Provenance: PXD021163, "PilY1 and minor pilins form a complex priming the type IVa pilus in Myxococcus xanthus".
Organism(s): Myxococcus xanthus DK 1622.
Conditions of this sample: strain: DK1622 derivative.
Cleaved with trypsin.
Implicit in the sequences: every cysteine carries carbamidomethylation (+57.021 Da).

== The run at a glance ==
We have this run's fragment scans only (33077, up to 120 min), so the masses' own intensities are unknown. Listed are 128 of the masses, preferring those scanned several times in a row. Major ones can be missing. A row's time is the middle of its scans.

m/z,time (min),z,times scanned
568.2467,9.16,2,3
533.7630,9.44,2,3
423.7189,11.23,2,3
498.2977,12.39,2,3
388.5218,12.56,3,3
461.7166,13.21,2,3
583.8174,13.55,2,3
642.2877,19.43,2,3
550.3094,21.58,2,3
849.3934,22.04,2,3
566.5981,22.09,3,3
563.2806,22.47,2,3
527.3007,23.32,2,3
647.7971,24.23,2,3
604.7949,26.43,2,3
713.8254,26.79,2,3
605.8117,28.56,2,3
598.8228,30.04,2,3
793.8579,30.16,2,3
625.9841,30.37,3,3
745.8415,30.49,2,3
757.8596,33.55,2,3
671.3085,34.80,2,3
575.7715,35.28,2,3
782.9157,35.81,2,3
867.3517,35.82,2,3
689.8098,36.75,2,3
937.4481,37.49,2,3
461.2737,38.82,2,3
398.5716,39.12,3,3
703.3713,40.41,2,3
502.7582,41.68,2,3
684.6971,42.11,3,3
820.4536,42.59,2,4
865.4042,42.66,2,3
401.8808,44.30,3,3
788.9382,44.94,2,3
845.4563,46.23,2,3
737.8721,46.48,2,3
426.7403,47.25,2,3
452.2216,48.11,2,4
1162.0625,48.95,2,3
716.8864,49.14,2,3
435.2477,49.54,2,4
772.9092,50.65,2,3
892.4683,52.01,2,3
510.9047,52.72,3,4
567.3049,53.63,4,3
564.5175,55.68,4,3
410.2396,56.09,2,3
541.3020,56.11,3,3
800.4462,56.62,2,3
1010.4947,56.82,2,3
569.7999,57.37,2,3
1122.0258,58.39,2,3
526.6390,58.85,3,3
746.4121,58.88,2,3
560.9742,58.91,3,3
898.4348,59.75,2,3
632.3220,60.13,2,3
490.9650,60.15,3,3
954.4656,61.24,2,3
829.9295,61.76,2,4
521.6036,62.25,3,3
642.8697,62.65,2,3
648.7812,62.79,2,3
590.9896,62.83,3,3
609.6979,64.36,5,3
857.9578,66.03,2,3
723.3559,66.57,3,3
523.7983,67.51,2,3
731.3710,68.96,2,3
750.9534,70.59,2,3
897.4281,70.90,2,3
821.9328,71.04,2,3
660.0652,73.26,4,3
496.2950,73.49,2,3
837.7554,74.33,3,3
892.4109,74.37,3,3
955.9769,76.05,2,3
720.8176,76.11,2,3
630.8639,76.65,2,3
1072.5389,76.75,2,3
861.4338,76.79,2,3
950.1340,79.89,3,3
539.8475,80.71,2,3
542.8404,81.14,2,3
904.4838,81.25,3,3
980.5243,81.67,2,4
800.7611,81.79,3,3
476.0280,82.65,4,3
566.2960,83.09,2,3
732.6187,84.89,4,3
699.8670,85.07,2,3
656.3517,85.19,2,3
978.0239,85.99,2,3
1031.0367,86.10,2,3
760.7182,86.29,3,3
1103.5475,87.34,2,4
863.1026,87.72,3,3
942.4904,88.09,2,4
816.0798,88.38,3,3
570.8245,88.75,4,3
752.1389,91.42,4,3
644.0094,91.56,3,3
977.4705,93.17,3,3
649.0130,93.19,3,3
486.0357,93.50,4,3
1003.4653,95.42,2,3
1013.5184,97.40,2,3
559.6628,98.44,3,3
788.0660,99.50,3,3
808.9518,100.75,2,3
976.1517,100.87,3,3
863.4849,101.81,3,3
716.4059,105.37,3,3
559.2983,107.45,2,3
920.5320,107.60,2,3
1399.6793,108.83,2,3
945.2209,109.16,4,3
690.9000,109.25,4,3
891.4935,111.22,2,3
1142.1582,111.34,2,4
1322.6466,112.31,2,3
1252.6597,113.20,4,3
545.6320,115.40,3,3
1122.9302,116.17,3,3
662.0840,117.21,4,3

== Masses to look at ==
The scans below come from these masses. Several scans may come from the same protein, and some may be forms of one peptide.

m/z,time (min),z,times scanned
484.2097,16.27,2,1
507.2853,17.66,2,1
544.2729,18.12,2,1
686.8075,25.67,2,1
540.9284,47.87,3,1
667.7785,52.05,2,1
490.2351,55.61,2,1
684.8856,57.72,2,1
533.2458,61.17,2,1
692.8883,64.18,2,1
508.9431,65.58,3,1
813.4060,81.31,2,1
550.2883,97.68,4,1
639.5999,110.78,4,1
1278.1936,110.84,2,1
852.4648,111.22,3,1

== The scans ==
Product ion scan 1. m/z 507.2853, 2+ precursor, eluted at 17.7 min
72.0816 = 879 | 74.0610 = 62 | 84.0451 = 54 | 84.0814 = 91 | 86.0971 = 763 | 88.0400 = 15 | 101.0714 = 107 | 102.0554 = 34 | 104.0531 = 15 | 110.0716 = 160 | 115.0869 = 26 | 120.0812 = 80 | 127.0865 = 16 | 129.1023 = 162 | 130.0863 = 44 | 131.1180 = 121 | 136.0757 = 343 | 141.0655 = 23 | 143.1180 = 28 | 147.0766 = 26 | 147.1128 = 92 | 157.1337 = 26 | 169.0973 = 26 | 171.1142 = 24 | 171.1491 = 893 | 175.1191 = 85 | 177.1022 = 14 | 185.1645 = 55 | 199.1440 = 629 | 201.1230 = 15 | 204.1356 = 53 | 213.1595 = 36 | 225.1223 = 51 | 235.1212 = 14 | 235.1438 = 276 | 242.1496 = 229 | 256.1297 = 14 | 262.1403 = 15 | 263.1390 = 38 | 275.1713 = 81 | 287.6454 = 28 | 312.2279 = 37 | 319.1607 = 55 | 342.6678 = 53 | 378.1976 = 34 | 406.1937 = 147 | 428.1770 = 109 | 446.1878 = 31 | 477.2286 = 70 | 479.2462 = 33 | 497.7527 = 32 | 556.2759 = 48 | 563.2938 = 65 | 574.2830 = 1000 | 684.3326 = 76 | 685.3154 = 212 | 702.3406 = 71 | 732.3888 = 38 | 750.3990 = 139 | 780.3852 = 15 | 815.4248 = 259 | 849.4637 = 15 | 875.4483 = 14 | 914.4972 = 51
Peptide candidates:
1. VVIQPASGDK, probability 0.99
Fragment matches:
imm V: 72.0816
imm Q-NH3: 84.0451
imm K-NH3: 84.0814
imm L/I: 86.0971
imm D: 88.0400
imm Q: 101.0714
y1-H2O: 129.1023
y1-NH3: 130.0863
y1: 147.1128
internal-PA: 169.0973
a2: 171.1491
internal-VI-CO: 185.1645
b2: 199.1440
internal-VI: 213.1595
internal-IQ: 242.1496
internal-PAS: 256.1297
y2: 262.1403
y6(2+): 287.6454
b3: 312.2279
y3: 319.1607
y7-H2O(2+): 342.6678
y4: 406.1937
internal-PASGD: 428.1770
y5: 477.2286
y6-H2O: 556.2759
y6: 574.2830
y7-H2O: 684.3326
y7-NH3: 685.3154
y7: 702.3406
y8: 815.4248
y9: 914.4972

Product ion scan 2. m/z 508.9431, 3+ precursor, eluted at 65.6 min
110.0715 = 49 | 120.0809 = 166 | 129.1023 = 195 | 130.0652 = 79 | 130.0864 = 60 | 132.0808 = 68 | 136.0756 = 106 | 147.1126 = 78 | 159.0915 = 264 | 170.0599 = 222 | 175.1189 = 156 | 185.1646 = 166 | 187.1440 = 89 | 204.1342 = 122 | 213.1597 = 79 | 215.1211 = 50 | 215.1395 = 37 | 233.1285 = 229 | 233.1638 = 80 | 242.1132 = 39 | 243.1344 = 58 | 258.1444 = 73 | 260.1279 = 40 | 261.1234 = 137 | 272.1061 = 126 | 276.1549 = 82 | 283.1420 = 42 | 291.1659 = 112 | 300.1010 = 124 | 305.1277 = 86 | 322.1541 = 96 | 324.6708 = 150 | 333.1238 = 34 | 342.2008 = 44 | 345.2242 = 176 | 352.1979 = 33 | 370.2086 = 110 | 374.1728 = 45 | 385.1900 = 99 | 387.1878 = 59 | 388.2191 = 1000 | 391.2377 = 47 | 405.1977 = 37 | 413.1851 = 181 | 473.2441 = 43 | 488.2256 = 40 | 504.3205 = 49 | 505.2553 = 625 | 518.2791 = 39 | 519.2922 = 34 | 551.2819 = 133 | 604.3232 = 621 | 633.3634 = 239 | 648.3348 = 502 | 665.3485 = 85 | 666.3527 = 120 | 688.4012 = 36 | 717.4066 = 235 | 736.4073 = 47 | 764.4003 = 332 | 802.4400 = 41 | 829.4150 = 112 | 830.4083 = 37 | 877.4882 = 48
Peptide candidates:
1. KYVLEMLPYPSGK, probability 0.99
Fragment matches:
y1-H2O: 129.1023
y1-NH3: 130.0864
imm Y: 136.0756
y1: 147.1126
y2: 204.1342
internal-PSG: 242.1132
y3: 291.1659
y6(2+): 324.6708
internal-VLE: 342.2008
y4-H2O: 370.2086
internal-LEM: 374.1728
y4: 388.2191
b3: 391.2377
internal-VLEM: 473.2441
b4: 504.3205
y5: 551.2819
b5: 633.3634
y6: 648.3348
a6: 736.4073
b6: 764.4003
b7: 877.4882

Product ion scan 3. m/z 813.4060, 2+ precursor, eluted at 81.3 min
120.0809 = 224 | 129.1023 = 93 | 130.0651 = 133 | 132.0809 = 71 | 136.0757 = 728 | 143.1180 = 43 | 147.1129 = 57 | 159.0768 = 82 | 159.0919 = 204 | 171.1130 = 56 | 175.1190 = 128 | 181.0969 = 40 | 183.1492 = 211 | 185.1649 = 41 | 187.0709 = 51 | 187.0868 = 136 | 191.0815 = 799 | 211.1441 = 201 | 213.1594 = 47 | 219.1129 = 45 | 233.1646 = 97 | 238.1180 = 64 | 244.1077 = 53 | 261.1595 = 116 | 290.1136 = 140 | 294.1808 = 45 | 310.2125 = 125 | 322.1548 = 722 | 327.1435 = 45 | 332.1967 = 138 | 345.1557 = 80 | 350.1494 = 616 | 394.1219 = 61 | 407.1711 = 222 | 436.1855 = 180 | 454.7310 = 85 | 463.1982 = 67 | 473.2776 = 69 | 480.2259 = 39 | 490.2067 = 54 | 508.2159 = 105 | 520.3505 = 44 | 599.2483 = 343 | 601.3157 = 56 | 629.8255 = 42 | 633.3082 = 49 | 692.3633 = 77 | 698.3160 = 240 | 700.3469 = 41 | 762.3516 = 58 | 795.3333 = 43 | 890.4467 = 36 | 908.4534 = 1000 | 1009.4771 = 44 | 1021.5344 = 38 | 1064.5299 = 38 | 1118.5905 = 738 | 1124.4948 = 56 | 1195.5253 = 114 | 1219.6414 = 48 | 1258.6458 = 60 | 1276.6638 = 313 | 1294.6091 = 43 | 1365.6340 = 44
Peptide candidates:
1. YWGTPIPIVYCEK, probability 0.99
Fragment matches:
y1-H2O: 129.1023
imm Y: 136.0757
y1: 147.1129
internal-GT: 159.0768
imm W: 159.0919
internal-PI-CO: 183.1492
internal-IV-CO: 185.1649
internal-PI: 211.1441
internal-IV: 213.1594
internal-WG: 244.1077
internal-PIV: 310.2125
a2: 322.1548
internal-WGT-H2O: 327.1435
internal-WGT: 345.1557
b2: 350.1494
b3: 407.1711
y3: 436.1855
y7(2+): 454.7310
internal-PIVY: 473.2776
a4: 480.2259
b4-H2O: 490.2067
b4: 508.2159
internal-PIPIV: 520.3505
y4: 599.2483
y10-H2O(2+): 601.3157
y11-H2O(2+): 629.8255
internal-PIVYC: 633.3082
y5: 698.3160
b6-H2O: 700.3469
internal-PIVYCE: 762.3516
y7-H2O: 890.4467
y7: 908.4534
y8: 1021.5344
y9: 1118.5905
y10: 1219.6414
y11-H2O: 1258.6458
y11: 1276.6638

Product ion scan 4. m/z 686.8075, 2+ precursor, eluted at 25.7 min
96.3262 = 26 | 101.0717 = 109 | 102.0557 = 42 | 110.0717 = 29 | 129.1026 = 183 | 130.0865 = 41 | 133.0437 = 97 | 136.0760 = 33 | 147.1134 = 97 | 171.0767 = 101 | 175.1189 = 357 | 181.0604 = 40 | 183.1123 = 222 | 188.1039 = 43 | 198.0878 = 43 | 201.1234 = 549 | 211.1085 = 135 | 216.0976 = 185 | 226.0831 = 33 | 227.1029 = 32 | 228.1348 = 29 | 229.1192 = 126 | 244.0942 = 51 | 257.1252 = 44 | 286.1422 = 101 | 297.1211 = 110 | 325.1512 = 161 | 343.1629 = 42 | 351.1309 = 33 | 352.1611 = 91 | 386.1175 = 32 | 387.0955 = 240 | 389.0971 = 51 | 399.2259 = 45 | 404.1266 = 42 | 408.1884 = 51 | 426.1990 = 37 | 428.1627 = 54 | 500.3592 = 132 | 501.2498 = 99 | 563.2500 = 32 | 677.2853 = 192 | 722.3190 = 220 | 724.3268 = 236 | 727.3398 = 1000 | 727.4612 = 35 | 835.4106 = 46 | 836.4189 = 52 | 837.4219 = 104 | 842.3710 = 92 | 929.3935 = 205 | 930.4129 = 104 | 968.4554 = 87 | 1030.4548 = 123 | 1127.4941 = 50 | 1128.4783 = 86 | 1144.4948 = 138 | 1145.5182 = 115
Peptide candidates:
1. EVNTSDPEYYR, probability 0.99
Fragment matches:
a1: 102.0557
imm Y: 136.0760
y1: 175.1189
internal-NT-CO: 188.1039
internal-NT-H2O: 198.0878
a2: 201.1234
b2-H2O: 211.1085
internal-NT: 216.0976
internal-PE: 227.1029
b2: 229.1192
b3-H2O: 325.1512
b3: 343.1629
b4-H2O: 426.1990
y3: 501.2498
y5: 727.3398
y6: 842.3710
y7: 929.3935
y8: 1030.4548
y9: 1144.4948

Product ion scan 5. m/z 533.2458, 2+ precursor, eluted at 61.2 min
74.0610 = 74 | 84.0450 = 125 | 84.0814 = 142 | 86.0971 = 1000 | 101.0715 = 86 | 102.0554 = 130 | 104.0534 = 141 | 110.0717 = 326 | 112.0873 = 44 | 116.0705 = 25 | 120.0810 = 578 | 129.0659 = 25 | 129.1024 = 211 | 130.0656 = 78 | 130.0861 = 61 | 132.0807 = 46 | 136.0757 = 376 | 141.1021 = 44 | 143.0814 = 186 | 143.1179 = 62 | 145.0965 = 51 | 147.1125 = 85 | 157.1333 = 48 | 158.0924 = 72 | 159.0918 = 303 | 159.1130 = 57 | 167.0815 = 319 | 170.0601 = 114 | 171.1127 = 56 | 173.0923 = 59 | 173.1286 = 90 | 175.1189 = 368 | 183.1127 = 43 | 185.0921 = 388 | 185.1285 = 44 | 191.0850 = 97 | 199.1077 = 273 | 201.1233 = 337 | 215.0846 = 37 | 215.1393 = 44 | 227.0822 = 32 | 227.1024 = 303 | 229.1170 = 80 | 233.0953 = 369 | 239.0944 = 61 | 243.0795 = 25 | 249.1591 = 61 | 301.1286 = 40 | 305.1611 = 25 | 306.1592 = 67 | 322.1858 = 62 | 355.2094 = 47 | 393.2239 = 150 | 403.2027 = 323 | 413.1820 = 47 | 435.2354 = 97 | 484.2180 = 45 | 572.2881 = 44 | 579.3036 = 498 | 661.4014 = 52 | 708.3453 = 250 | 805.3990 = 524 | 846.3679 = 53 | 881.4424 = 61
Peptide candidates:
1. EMPEWAFR, probability 0.99
Fragment matches:
imm E-H2O: 84.0450
a1: 102.0554
imm M: 104.0534
imm R-NH3: 112.0873
imm F: 120.0810
y1-NH3: 158.0924
imm W: 159.0918
y1: 175.1189
a2: 233.0953
b2-H2O: 243.0795
y2-NH3: 305.1611
y2: 322.1858
y3: 393.2239
y6(2+): 403.2027
internal-PEW: 413.1820
internal-PEWA: 484.2180
y4: 579.3036
y5: 708.3453
y6: 805.3990

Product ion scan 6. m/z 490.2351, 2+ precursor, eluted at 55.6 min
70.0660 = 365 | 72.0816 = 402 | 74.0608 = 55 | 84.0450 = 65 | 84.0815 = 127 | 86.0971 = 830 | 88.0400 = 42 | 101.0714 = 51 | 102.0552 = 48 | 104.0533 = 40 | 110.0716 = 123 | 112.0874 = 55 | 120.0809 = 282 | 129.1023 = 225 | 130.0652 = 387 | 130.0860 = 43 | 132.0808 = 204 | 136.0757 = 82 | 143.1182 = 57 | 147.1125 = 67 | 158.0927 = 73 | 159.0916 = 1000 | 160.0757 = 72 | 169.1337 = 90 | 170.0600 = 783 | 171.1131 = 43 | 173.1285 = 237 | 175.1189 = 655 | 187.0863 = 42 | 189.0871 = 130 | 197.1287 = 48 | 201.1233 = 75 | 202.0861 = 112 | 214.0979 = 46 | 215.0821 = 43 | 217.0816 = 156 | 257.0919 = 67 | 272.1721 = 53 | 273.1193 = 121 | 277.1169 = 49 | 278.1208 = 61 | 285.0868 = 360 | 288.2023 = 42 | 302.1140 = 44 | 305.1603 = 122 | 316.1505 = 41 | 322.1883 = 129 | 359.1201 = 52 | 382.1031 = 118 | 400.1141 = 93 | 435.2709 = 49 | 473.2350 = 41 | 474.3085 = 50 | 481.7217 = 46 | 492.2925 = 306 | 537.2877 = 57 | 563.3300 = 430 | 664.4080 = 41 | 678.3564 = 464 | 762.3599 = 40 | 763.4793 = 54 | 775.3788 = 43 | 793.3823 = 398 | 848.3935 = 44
Peptide candidates:
1. WDDAGIFR, probability 0.99
Fragment matches:
imm L/I: 86.0971
imm D: 88.0400
imm R-NH3: 112.0874
imm F: 120.0809
internal-GI-CO: 143.1182
y1-NH3: 158.0927
imm W: 159.0916
internal-GI: 171.1131
y1: 175.1189
b2: 302.1140
y2-NH3: 305.1603
y2: 322.1883
internal-DDAG: 359.1201
y3: 435.2709
precursor-NH3(2+): 481.7217
y4: 492.2925
y5: 563.3300
y6: 678.3564
y7-H2O: 775.3788
y7: 793.3823

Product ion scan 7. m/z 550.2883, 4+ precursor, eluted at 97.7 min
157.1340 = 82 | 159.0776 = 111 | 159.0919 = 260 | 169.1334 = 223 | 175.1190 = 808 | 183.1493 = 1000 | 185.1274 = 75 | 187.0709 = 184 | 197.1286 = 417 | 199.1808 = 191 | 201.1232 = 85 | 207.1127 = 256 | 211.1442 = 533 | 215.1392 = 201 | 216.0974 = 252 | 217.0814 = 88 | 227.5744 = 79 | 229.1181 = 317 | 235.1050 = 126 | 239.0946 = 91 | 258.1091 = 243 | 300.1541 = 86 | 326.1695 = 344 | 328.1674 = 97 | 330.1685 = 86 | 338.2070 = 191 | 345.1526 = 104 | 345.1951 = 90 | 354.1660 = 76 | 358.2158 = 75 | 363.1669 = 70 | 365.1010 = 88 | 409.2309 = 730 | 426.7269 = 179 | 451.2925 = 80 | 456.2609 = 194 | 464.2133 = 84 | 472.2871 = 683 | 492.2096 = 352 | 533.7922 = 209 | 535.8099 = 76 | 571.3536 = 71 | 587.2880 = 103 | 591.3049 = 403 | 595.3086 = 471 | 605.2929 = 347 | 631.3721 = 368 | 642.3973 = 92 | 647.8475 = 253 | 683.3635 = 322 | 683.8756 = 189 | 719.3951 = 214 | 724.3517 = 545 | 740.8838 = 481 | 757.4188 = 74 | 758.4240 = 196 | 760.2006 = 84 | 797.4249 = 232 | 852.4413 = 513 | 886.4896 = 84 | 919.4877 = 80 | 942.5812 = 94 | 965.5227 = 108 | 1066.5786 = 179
Peptide candidates:
1. FSQELLDALDTLKEWPHR, probability 0.99
Fragment matches:
internal-AL-CO: 157.1340
internal-DA-CO: 159.0776
imm W: 159.0919
y1: 175.1190
internal-AL: 185.1274
internal-DA: 187.0709
internal-TL-H2O: 197.1286
internal-LD-CO: 201.1232
a2: 207.1127
internal-TL: 215.1392
internal-SQ: 216.0974
internal-DT: 217.0814
internal-LD: 229.1181
b2: 235.1050
internal-QE: 258.1091
internal-LDA: 300.1541
internal-LDT: 330.1685
b3-H2O: 345.1526
y5-NH3(2+): 354.1660
b3: 363.1669
y3: 409.2309
y6(2+): 426.7269
a4: 464.2133
b4: 492.2096
y8(2+): 533.7922
b5-H2O: 587.2880
y9(2+): 591.3049
y4: 595.3086
b5: 605.2929
y10(2+): 647.8475
y11(2+): 683.3635
y5: 724.3517
y12(2+): 740.8838
y13(2+): 797.4249
y6: 852.4413
y7: 965.5227
y8: 1066.5786

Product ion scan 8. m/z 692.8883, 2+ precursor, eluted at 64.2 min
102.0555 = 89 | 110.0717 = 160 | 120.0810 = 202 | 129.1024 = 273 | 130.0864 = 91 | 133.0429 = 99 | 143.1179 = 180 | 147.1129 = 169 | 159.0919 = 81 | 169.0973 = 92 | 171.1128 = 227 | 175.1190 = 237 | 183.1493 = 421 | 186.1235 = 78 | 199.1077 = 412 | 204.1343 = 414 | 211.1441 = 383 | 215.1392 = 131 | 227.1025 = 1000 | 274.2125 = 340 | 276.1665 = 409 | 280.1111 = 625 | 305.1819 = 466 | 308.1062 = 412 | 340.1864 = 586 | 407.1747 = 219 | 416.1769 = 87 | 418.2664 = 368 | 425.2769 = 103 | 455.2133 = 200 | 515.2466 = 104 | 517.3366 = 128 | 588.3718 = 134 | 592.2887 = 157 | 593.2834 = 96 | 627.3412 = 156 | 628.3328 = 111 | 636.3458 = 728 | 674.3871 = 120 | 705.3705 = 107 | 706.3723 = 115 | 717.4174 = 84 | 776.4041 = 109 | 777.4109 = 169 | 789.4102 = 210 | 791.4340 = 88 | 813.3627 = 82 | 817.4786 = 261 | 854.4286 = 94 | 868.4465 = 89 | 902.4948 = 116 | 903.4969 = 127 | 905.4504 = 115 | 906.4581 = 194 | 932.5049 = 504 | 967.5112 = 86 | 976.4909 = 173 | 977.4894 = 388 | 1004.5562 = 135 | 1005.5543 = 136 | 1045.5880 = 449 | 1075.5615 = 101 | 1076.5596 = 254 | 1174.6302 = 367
Peptide candidates:
1. LPEIDTQAVLTGK, probability 0.99
Fragment matches:
imm E: 102.0555
y1-H2O: 129.1024
y1-NH3: 130.0864
y1: 147.1129
a2: 183.1493
y2-H2O: 186.1235
y2: 204.1343
b2: 211.1441
y3: 305.1819
b3: 340.1864
internal-DTQA: 416.1769
y4: 418.2664
internal-PEID: 455.2133
y5: 517.3366
y6: 588.3718
y12-H2O(2+): 627.3412
y12(2+): 636.3458
y8: 817.4786
b8: 868.4465
y9: 932.5049
b9: 967.5112
y10: 1045.5880
y11: 1174.6302
Likely co-fragmented peptide: CFVAEALGCSIR, charge 2, m/z 691.83; its peaks: y1 175.1190, b2 308.1062, b3 407.1747, y5 592.2887, y6 705.3705, y7 776.4041, y8 905.4504, y9 976.4909, y10 1075.5615

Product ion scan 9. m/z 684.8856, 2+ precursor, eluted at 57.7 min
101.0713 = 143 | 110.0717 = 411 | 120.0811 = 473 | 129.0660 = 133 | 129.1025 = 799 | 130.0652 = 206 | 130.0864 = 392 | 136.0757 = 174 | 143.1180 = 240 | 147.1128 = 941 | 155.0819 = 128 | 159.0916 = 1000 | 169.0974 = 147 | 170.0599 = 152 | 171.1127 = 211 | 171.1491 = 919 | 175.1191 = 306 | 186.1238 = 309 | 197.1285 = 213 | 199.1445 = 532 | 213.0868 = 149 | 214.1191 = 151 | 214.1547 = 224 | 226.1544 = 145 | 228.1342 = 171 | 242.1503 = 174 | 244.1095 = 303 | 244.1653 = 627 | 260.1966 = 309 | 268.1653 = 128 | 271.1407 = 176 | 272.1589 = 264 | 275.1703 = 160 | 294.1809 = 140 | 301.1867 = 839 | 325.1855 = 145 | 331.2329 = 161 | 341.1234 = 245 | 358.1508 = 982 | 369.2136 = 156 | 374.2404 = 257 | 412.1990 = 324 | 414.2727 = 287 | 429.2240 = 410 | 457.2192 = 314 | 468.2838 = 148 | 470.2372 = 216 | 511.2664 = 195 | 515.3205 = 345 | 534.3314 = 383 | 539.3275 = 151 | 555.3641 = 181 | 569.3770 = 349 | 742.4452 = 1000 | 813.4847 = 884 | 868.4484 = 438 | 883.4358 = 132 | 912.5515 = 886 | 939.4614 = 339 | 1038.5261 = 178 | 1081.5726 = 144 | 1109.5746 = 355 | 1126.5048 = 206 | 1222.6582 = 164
Peptide candidates:
1. WGNVVAPASIVQK, probability 0.99
Fragment matches:
imm Q: 101.0713
y1-H2O: 129.1025
y1-NH3: 130.0864
y1: 147.1128
imm W: 159.0916
b2: 244.1095
internal-VAP: 268.1653
internal-GNV: 271.1407
internal-ASI: 272.1589
y2: 275.1703
b3-NH3: 341.1234
b3: 358.1508
internal-PASI: 369.2136
y3: 374.2404
a4: 429.2240
b4: 457.2192
internal-PASIV: 468.2838
y7: 742.4452
y8: 813.4847
y9: 912.5515
b12: 1222.6582

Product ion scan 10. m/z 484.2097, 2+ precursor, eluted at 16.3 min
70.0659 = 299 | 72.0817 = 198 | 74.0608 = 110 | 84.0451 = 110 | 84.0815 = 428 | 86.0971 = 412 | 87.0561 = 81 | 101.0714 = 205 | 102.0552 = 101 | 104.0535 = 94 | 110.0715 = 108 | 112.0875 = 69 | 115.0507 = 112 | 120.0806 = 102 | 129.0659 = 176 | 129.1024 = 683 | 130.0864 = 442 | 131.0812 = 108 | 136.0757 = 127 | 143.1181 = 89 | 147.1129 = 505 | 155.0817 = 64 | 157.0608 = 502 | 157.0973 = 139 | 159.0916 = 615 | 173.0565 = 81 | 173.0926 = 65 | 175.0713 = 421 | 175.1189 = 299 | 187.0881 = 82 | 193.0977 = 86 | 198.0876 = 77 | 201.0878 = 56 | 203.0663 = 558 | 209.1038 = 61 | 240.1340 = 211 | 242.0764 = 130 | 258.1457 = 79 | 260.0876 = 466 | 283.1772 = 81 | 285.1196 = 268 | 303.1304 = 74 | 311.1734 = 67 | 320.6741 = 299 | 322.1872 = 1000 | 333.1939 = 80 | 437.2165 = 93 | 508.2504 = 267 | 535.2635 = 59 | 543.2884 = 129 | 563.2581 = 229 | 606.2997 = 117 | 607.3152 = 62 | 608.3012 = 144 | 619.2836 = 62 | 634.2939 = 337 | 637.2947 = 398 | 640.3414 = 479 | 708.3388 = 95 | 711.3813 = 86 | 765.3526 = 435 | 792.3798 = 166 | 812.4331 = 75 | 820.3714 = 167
Peptide candidates:
1. SDGAEADFR, probability 0.99
Fragment matches:
imm E-H2O: 84.0451
imm E: 102.0552
imm R-NH3: 112.0875
imm F: 120.0806
a2: 175.0713
y1: 175.1189
b2: 203.0663
b3-H2O: 242.0764
b3: 260.0876
y2: 322.1872
y3: 437.2165
y4: 508.2504
y5-H2O: 619.2836
y5: 637.2947
y7: 765.3526

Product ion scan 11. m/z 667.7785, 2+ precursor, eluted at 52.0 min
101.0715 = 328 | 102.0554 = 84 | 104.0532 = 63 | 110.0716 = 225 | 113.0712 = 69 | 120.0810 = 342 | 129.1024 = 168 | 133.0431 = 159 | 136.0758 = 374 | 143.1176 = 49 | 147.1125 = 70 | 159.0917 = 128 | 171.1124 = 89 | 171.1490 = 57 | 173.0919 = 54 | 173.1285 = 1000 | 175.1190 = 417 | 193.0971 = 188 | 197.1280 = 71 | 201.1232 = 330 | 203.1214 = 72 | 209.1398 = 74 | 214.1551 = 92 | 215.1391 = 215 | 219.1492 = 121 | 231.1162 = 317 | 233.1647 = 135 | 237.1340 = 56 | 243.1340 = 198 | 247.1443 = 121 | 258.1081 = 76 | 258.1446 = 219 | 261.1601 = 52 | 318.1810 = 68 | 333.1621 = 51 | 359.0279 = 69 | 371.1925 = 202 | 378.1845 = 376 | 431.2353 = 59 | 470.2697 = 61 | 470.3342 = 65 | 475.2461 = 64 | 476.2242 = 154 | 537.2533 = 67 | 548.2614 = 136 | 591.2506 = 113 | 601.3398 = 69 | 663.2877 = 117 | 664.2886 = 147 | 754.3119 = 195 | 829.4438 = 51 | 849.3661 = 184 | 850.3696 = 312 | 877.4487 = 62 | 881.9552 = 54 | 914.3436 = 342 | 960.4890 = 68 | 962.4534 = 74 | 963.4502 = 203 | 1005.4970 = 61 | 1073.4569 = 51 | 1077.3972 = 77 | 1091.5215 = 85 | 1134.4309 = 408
Peptide candidates:
1. SLGYCYDWDR, probability 0.99
Fragment matches:
imm C(cam): 133.0431
imm Y: 136.0758
imm W: 159.0917
a2: 173.1285
y1: 175.1190
b2: 201.1232
b3: 258.1446
y3: 476.2242
y4: 591.2506
y5: 754.3119
y6: 914.3436
y7: 1077.3972
y8: 1134.4309
Likely co-fragmented peptide: LEQLWDACAAR, charge 2, m/z 666.82; its peaks: b2 243.1340, b3 371.1925, y5 548.2614, y6 663.2877, y7 849.3661, y8 962.4534

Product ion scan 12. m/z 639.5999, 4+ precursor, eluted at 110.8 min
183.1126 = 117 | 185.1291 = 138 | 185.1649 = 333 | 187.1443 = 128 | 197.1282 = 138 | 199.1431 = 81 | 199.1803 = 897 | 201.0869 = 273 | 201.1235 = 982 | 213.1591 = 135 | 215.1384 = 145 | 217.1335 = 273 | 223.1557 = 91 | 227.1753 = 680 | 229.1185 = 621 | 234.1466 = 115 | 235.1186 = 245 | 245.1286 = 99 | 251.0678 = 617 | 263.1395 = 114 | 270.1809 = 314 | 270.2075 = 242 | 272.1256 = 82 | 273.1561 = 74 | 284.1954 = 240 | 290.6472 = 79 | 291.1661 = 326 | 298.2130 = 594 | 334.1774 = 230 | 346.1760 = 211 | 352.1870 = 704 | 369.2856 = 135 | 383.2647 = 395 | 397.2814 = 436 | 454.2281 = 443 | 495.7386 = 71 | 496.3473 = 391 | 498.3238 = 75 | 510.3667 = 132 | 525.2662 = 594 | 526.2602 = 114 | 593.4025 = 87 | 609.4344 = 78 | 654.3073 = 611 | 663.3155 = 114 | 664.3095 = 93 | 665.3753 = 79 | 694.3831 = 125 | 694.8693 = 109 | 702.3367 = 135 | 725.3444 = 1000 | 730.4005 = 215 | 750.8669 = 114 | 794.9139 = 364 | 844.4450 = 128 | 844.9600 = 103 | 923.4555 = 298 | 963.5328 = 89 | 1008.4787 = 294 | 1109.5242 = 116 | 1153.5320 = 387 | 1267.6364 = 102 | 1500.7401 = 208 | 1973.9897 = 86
Peptide candidates:
1. LLAVVLTPFTPHIADEIAEAYGSK, probability 0.99
Fragment matches:
internal-LA: 185.1291
internal-VL-CO: 185.1649
internal-LT-CO: 187.1443
internal-LT-H2O: 197.1282
internal-VV: 199.1431
a2: 199.1803
internal-AE: 201.0869
internal-VL: 213.1591
internal-LT: 215.1384
internal-PF-CO: 217.1335
b2: 227.1753
y2: 234.1466
internal-PH: 235.1186
internal-PF: 245.1286
y5(2+): 263.1395
internal-AVV: 270.1809
internal-AEA: 272.1256
y3-H2O: 273.1561
internal-LAV: 284.1954
y3: 291.1661
b3: 298.2130
internal-TPF: 346.1760
a4: 369.2856
internal-LAVV: 383.2647
b4: 397.2814
y4: 454.2281
b5: 496.3473
y5: 525.2662
b6: 609.4344
y6: 654.3073
y13(2+): 702.3367
y7: 725.3444
y14(2+): 750.8669
y17(2+): 923.4555
y11: 1153.5320
y14: 1500.7401

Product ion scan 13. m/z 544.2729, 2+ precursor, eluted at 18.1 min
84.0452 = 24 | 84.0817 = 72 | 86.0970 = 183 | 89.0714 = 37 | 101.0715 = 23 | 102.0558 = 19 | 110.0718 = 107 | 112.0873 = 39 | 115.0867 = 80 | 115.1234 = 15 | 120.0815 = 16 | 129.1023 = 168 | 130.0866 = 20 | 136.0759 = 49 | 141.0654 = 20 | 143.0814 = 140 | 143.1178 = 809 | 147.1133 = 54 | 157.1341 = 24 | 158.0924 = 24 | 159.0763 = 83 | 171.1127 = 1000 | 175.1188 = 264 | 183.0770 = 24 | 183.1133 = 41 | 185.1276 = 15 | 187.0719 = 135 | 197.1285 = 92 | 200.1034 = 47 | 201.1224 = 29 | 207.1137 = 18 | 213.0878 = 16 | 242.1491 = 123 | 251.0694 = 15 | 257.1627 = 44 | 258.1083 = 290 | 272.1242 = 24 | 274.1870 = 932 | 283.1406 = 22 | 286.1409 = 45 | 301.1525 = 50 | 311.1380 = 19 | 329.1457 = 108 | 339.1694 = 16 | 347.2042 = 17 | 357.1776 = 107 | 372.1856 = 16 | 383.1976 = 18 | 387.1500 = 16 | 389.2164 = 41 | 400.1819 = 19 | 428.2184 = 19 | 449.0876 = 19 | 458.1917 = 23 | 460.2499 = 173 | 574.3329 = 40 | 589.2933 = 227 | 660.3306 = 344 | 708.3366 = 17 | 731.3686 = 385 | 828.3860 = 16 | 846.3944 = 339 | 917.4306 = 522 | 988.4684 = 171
Peptide candidates:
1. VAADAAEADVR, probability 0.99
Fragment matches:
imm E-H2O: 84.0452
imm E: 102.0558
imm R-NH3: 112.0873
internal-AA-CO: 115.0867
internal-AA: 143.0814
a2: 143.1178
y1-NH3: 158.0924
internal-AD-CO: 159.0763
b2: 171.1127
y1: 175.1188
internal-AD: 187.0719
b3: 242.1491
y2-NH3: 257.1627
internal-AAD: 258.1083
internal-AAE: 272.1242
y2: 274.1870
internal-ADV: 286.1409
internal-AADA: 329.1457
b4-H2O: 339.1694
b4: 357.1776
y3-NH3: 372.1856
internal-DAAE: 387.1500
y3: 389.2164
b5: 428.2184
y4: 460.2499
y5: 589.2933
y6: 660.3306
y7: 731.3686
y8-H2O: 828.3860
y8: 846.3944
y9: 917.4306
y10: 988.4684

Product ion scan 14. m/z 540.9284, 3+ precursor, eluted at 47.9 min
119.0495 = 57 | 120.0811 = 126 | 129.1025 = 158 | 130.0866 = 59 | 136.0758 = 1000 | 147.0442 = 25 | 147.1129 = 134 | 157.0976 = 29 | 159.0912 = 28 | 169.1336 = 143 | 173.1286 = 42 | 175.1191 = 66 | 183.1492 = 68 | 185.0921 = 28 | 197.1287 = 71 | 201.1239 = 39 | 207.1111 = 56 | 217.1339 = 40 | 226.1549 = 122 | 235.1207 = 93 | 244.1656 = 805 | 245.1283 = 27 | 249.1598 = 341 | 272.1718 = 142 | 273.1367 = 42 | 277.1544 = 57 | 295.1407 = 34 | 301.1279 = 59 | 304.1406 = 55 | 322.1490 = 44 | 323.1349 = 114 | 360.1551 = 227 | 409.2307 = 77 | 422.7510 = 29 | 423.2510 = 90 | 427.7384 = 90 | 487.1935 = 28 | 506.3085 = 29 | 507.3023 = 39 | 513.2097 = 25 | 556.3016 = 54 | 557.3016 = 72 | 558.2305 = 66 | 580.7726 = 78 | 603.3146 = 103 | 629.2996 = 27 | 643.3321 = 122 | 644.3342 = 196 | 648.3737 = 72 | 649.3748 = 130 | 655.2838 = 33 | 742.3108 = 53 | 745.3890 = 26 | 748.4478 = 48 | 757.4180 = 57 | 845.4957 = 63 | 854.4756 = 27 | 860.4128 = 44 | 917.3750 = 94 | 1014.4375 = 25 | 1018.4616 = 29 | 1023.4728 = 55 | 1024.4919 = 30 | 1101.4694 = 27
Peptide candidates:
1. YLSPHYDAAPFDPK, probability 0.99
Fragment matches:
imm F: 120.0811
y1-H2O: 129.1025
y1-NH3: 130.0866
imm Y: 136.0758
y1: 147.1129
internal-SP-CO: 157.0976
internal-LS-CO: 173.1286
internal-SP: 185.0921
internal-LS: 201.1239
internal-PF-CO: 217.1339
y2-H2O: 226.1549
internal-PH: 235.1207
y2: 244.1656
internal-PF: 245.1283
a2: 249.1598
internal-HY-CO: 273.1367
b2: 277.1544
internal-HY: 301.1279
internal-SPH-H2O: 304.1406
internal-SPH: 322.1490
internal-PFD: 360.1551
internal-HYDA: 487.1935
internal-PHYD: 513.2097
y10(2+): 580.7726
y5: 603.3146
y11(2+): 629.2996
internal-PHYDAA: 655.2838
y7: 745.3890
y8: 860.4128
b9: 1018.4616
y9: 1023.4728

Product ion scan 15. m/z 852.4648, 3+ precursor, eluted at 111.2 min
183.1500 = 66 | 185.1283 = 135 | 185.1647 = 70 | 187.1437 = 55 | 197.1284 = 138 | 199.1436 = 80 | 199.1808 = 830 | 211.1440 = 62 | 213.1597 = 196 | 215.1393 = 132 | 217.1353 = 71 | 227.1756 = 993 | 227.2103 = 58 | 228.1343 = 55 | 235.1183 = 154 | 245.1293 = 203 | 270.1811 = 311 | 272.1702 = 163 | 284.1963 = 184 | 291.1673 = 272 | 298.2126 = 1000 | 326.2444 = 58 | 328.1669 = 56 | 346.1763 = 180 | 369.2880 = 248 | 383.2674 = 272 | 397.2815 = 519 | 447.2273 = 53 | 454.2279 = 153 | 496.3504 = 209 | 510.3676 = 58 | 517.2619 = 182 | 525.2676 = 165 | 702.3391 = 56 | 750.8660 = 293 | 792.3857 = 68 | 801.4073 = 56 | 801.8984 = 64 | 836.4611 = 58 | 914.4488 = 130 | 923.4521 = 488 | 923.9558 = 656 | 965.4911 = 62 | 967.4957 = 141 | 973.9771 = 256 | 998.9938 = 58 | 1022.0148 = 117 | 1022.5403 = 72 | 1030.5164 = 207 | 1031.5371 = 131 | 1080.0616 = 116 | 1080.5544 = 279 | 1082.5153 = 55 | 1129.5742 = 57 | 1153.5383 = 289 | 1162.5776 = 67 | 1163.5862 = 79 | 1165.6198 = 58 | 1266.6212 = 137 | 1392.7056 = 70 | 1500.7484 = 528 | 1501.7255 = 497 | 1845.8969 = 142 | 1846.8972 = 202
Same neutral mass as scan 12, in a different charge state and at about the same time. Shared peaks include scan 12's y3, y4, y5, y11, y13(2+), y14, y14(2+) and y17(2+).
Peptide candidates:
1. LLAVVLTPFTPHIADEIAEAYGSK, probability 0.99
Fragment matches:
internal-LA: 185.1283
internal-VL-CO: 185.1647
internal-LT-CO: 187.1437
internal-LT-H2O: 197.1284
internal-VV: 199.1436
a2: 199.1808
internal-VL: 213.1597
internal-LT: 215.1393
internal-PF-CO: 217.1353
b2: 227.1756
internal-PH: 235.1183
internal-PF: 245.1293
internal-AVV: 270.1811
internal-LAV: 284.1963
y3: 291.1673
b3: 298.2126
internal-TPF-H2O: 328.1669
internal-TPF: 346.1763
a4: 369.2880
internal-LAVV: 383.2674
b4: 397.2815
internal-TPFT: 447.2273
y4: 454.2279
b5: 496.3504
y5: 525.2676
y13(2+): 702.3391
y14(2+): 750.8660
y15-H2O(2+): 792.3857
y15(2+): 801.4073
y17-H2O(2+): 914.4488
y17(2+): 923.4521
y17(2+) 13C: 923.9558
y18(2+): 973.9771
y19-NH3(2+): 1022.0148
y19(2+): 1030.5164
y20(2+): 1080.0616
y20(2+) 13C: 1080.5544
y10: 1082.5153
y21(2+): 1129.5742
y11: 1153.5383
y12: 1266.6212
y14: 1500.7484
y17: 1845.8969
y17 13C: 1846.8972

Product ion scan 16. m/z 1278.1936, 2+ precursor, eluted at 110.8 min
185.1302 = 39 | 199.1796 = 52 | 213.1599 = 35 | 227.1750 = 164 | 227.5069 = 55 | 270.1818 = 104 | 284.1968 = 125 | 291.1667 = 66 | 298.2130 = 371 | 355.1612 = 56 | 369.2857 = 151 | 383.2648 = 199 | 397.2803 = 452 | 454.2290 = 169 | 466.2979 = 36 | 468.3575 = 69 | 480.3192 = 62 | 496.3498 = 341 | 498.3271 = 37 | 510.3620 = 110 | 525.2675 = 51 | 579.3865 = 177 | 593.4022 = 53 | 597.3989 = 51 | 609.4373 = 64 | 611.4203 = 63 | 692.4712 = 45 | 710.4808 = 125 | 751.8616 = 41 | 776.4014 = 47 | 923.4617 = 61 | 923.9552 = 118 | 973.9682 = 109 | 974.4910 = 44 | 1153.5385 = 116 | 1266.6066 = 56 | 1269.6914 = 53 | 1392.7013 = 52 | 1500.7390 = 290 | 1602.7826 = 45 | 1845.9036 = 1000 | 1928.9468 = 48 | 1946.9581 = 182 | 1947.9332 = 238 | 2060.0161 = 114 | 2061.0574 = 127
The same neutral mass as scan 15, in a different charge state and at about the same time. The peaks in common include that scan's y4, y5, y11, y12, y14, y17, y17(2+) and y18(2+).
Peptide candidates:
1. LLAVVLTPFTPHIADEIAEAYGSK, probability 0.99
Fragment matches:
internal-LA: 185.1302
a2: 199.1796
internal-VL: 213.1599
b2: 227.1750
internal-AVV: 270.1818
internal-LAV: 284.1968
y3: 291.1667
b3: 298.2130
a4: 369.2857
internal-LAVV: 383.2648
b4: 397.2803
y4: 454.2290
a5: 468.3575
b5: 496.3498
y5: 525.2675
b6: 609.4373
b7-H2O: 692.4712
b7: 710.4808
y17(2+): 923.4617
y17(2+) 13C: 923.9552
y18(2+): 973.9682
y11: 1153.5385
y12: 1266.6066
precursor-NH3(2+): 1269.6914
y14: 1500.7390
y17: 1845.9036
y18-H2O: 1928.9468
y18: 1946.9581
y19: 2060.0161

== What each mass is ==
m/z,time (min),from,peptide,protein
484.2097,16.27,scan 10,SDGAEADFR,leuS
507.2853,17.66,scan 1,VVIQPASGDK,leuS
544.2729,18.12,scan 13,VAADAAEADVR,leuS
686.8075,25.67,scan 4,EVNTSDPEYYR,leuS
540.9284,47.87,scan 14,YLSPHYDAAPFDPK,leuS
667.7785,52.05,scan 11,SLGYCYDWDR,leuS
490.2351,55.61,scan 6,WDDAGIFR,leuS
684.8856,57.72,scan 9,WGNVVAPASIVQK,leuS
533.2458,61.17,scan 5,EMPEWAFR,leuS
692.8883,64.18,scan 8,LPEIDTQAVLTGK,leuS
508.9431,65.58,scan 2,KYVLEMLPYPSGK,leuS
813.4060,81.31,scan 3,YWGTPIPIVYCEK,leuS
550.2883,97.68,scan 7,FSQELLDALDTLKEWPHR,leuS
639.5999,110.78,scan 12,LLAVVLTPFTPHIADEIAEAYGSK,leuS
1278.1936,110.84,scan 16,LLAVVLTPFTPHIADEIAEAYGSK,leuS
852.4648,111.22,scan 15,LLAVVLTPFTPHIADEIAEAYGSK,leuS

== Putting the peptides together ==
- Scans 1, 2, 3, 4, 5, 6, 7, 8, 9, 10, 11, 12, 13, 14, 15 and 16: 14 peptides of Leucine--tRNA ligase (leuS, Q1D366). These scans cover residues 18-25, 35-47, 114-134, 187-194, 198-215, 227-235, 360-369, 432-444, 463-475, 518-531, 596-608, 727-750 and 787-797 of its 831 residues.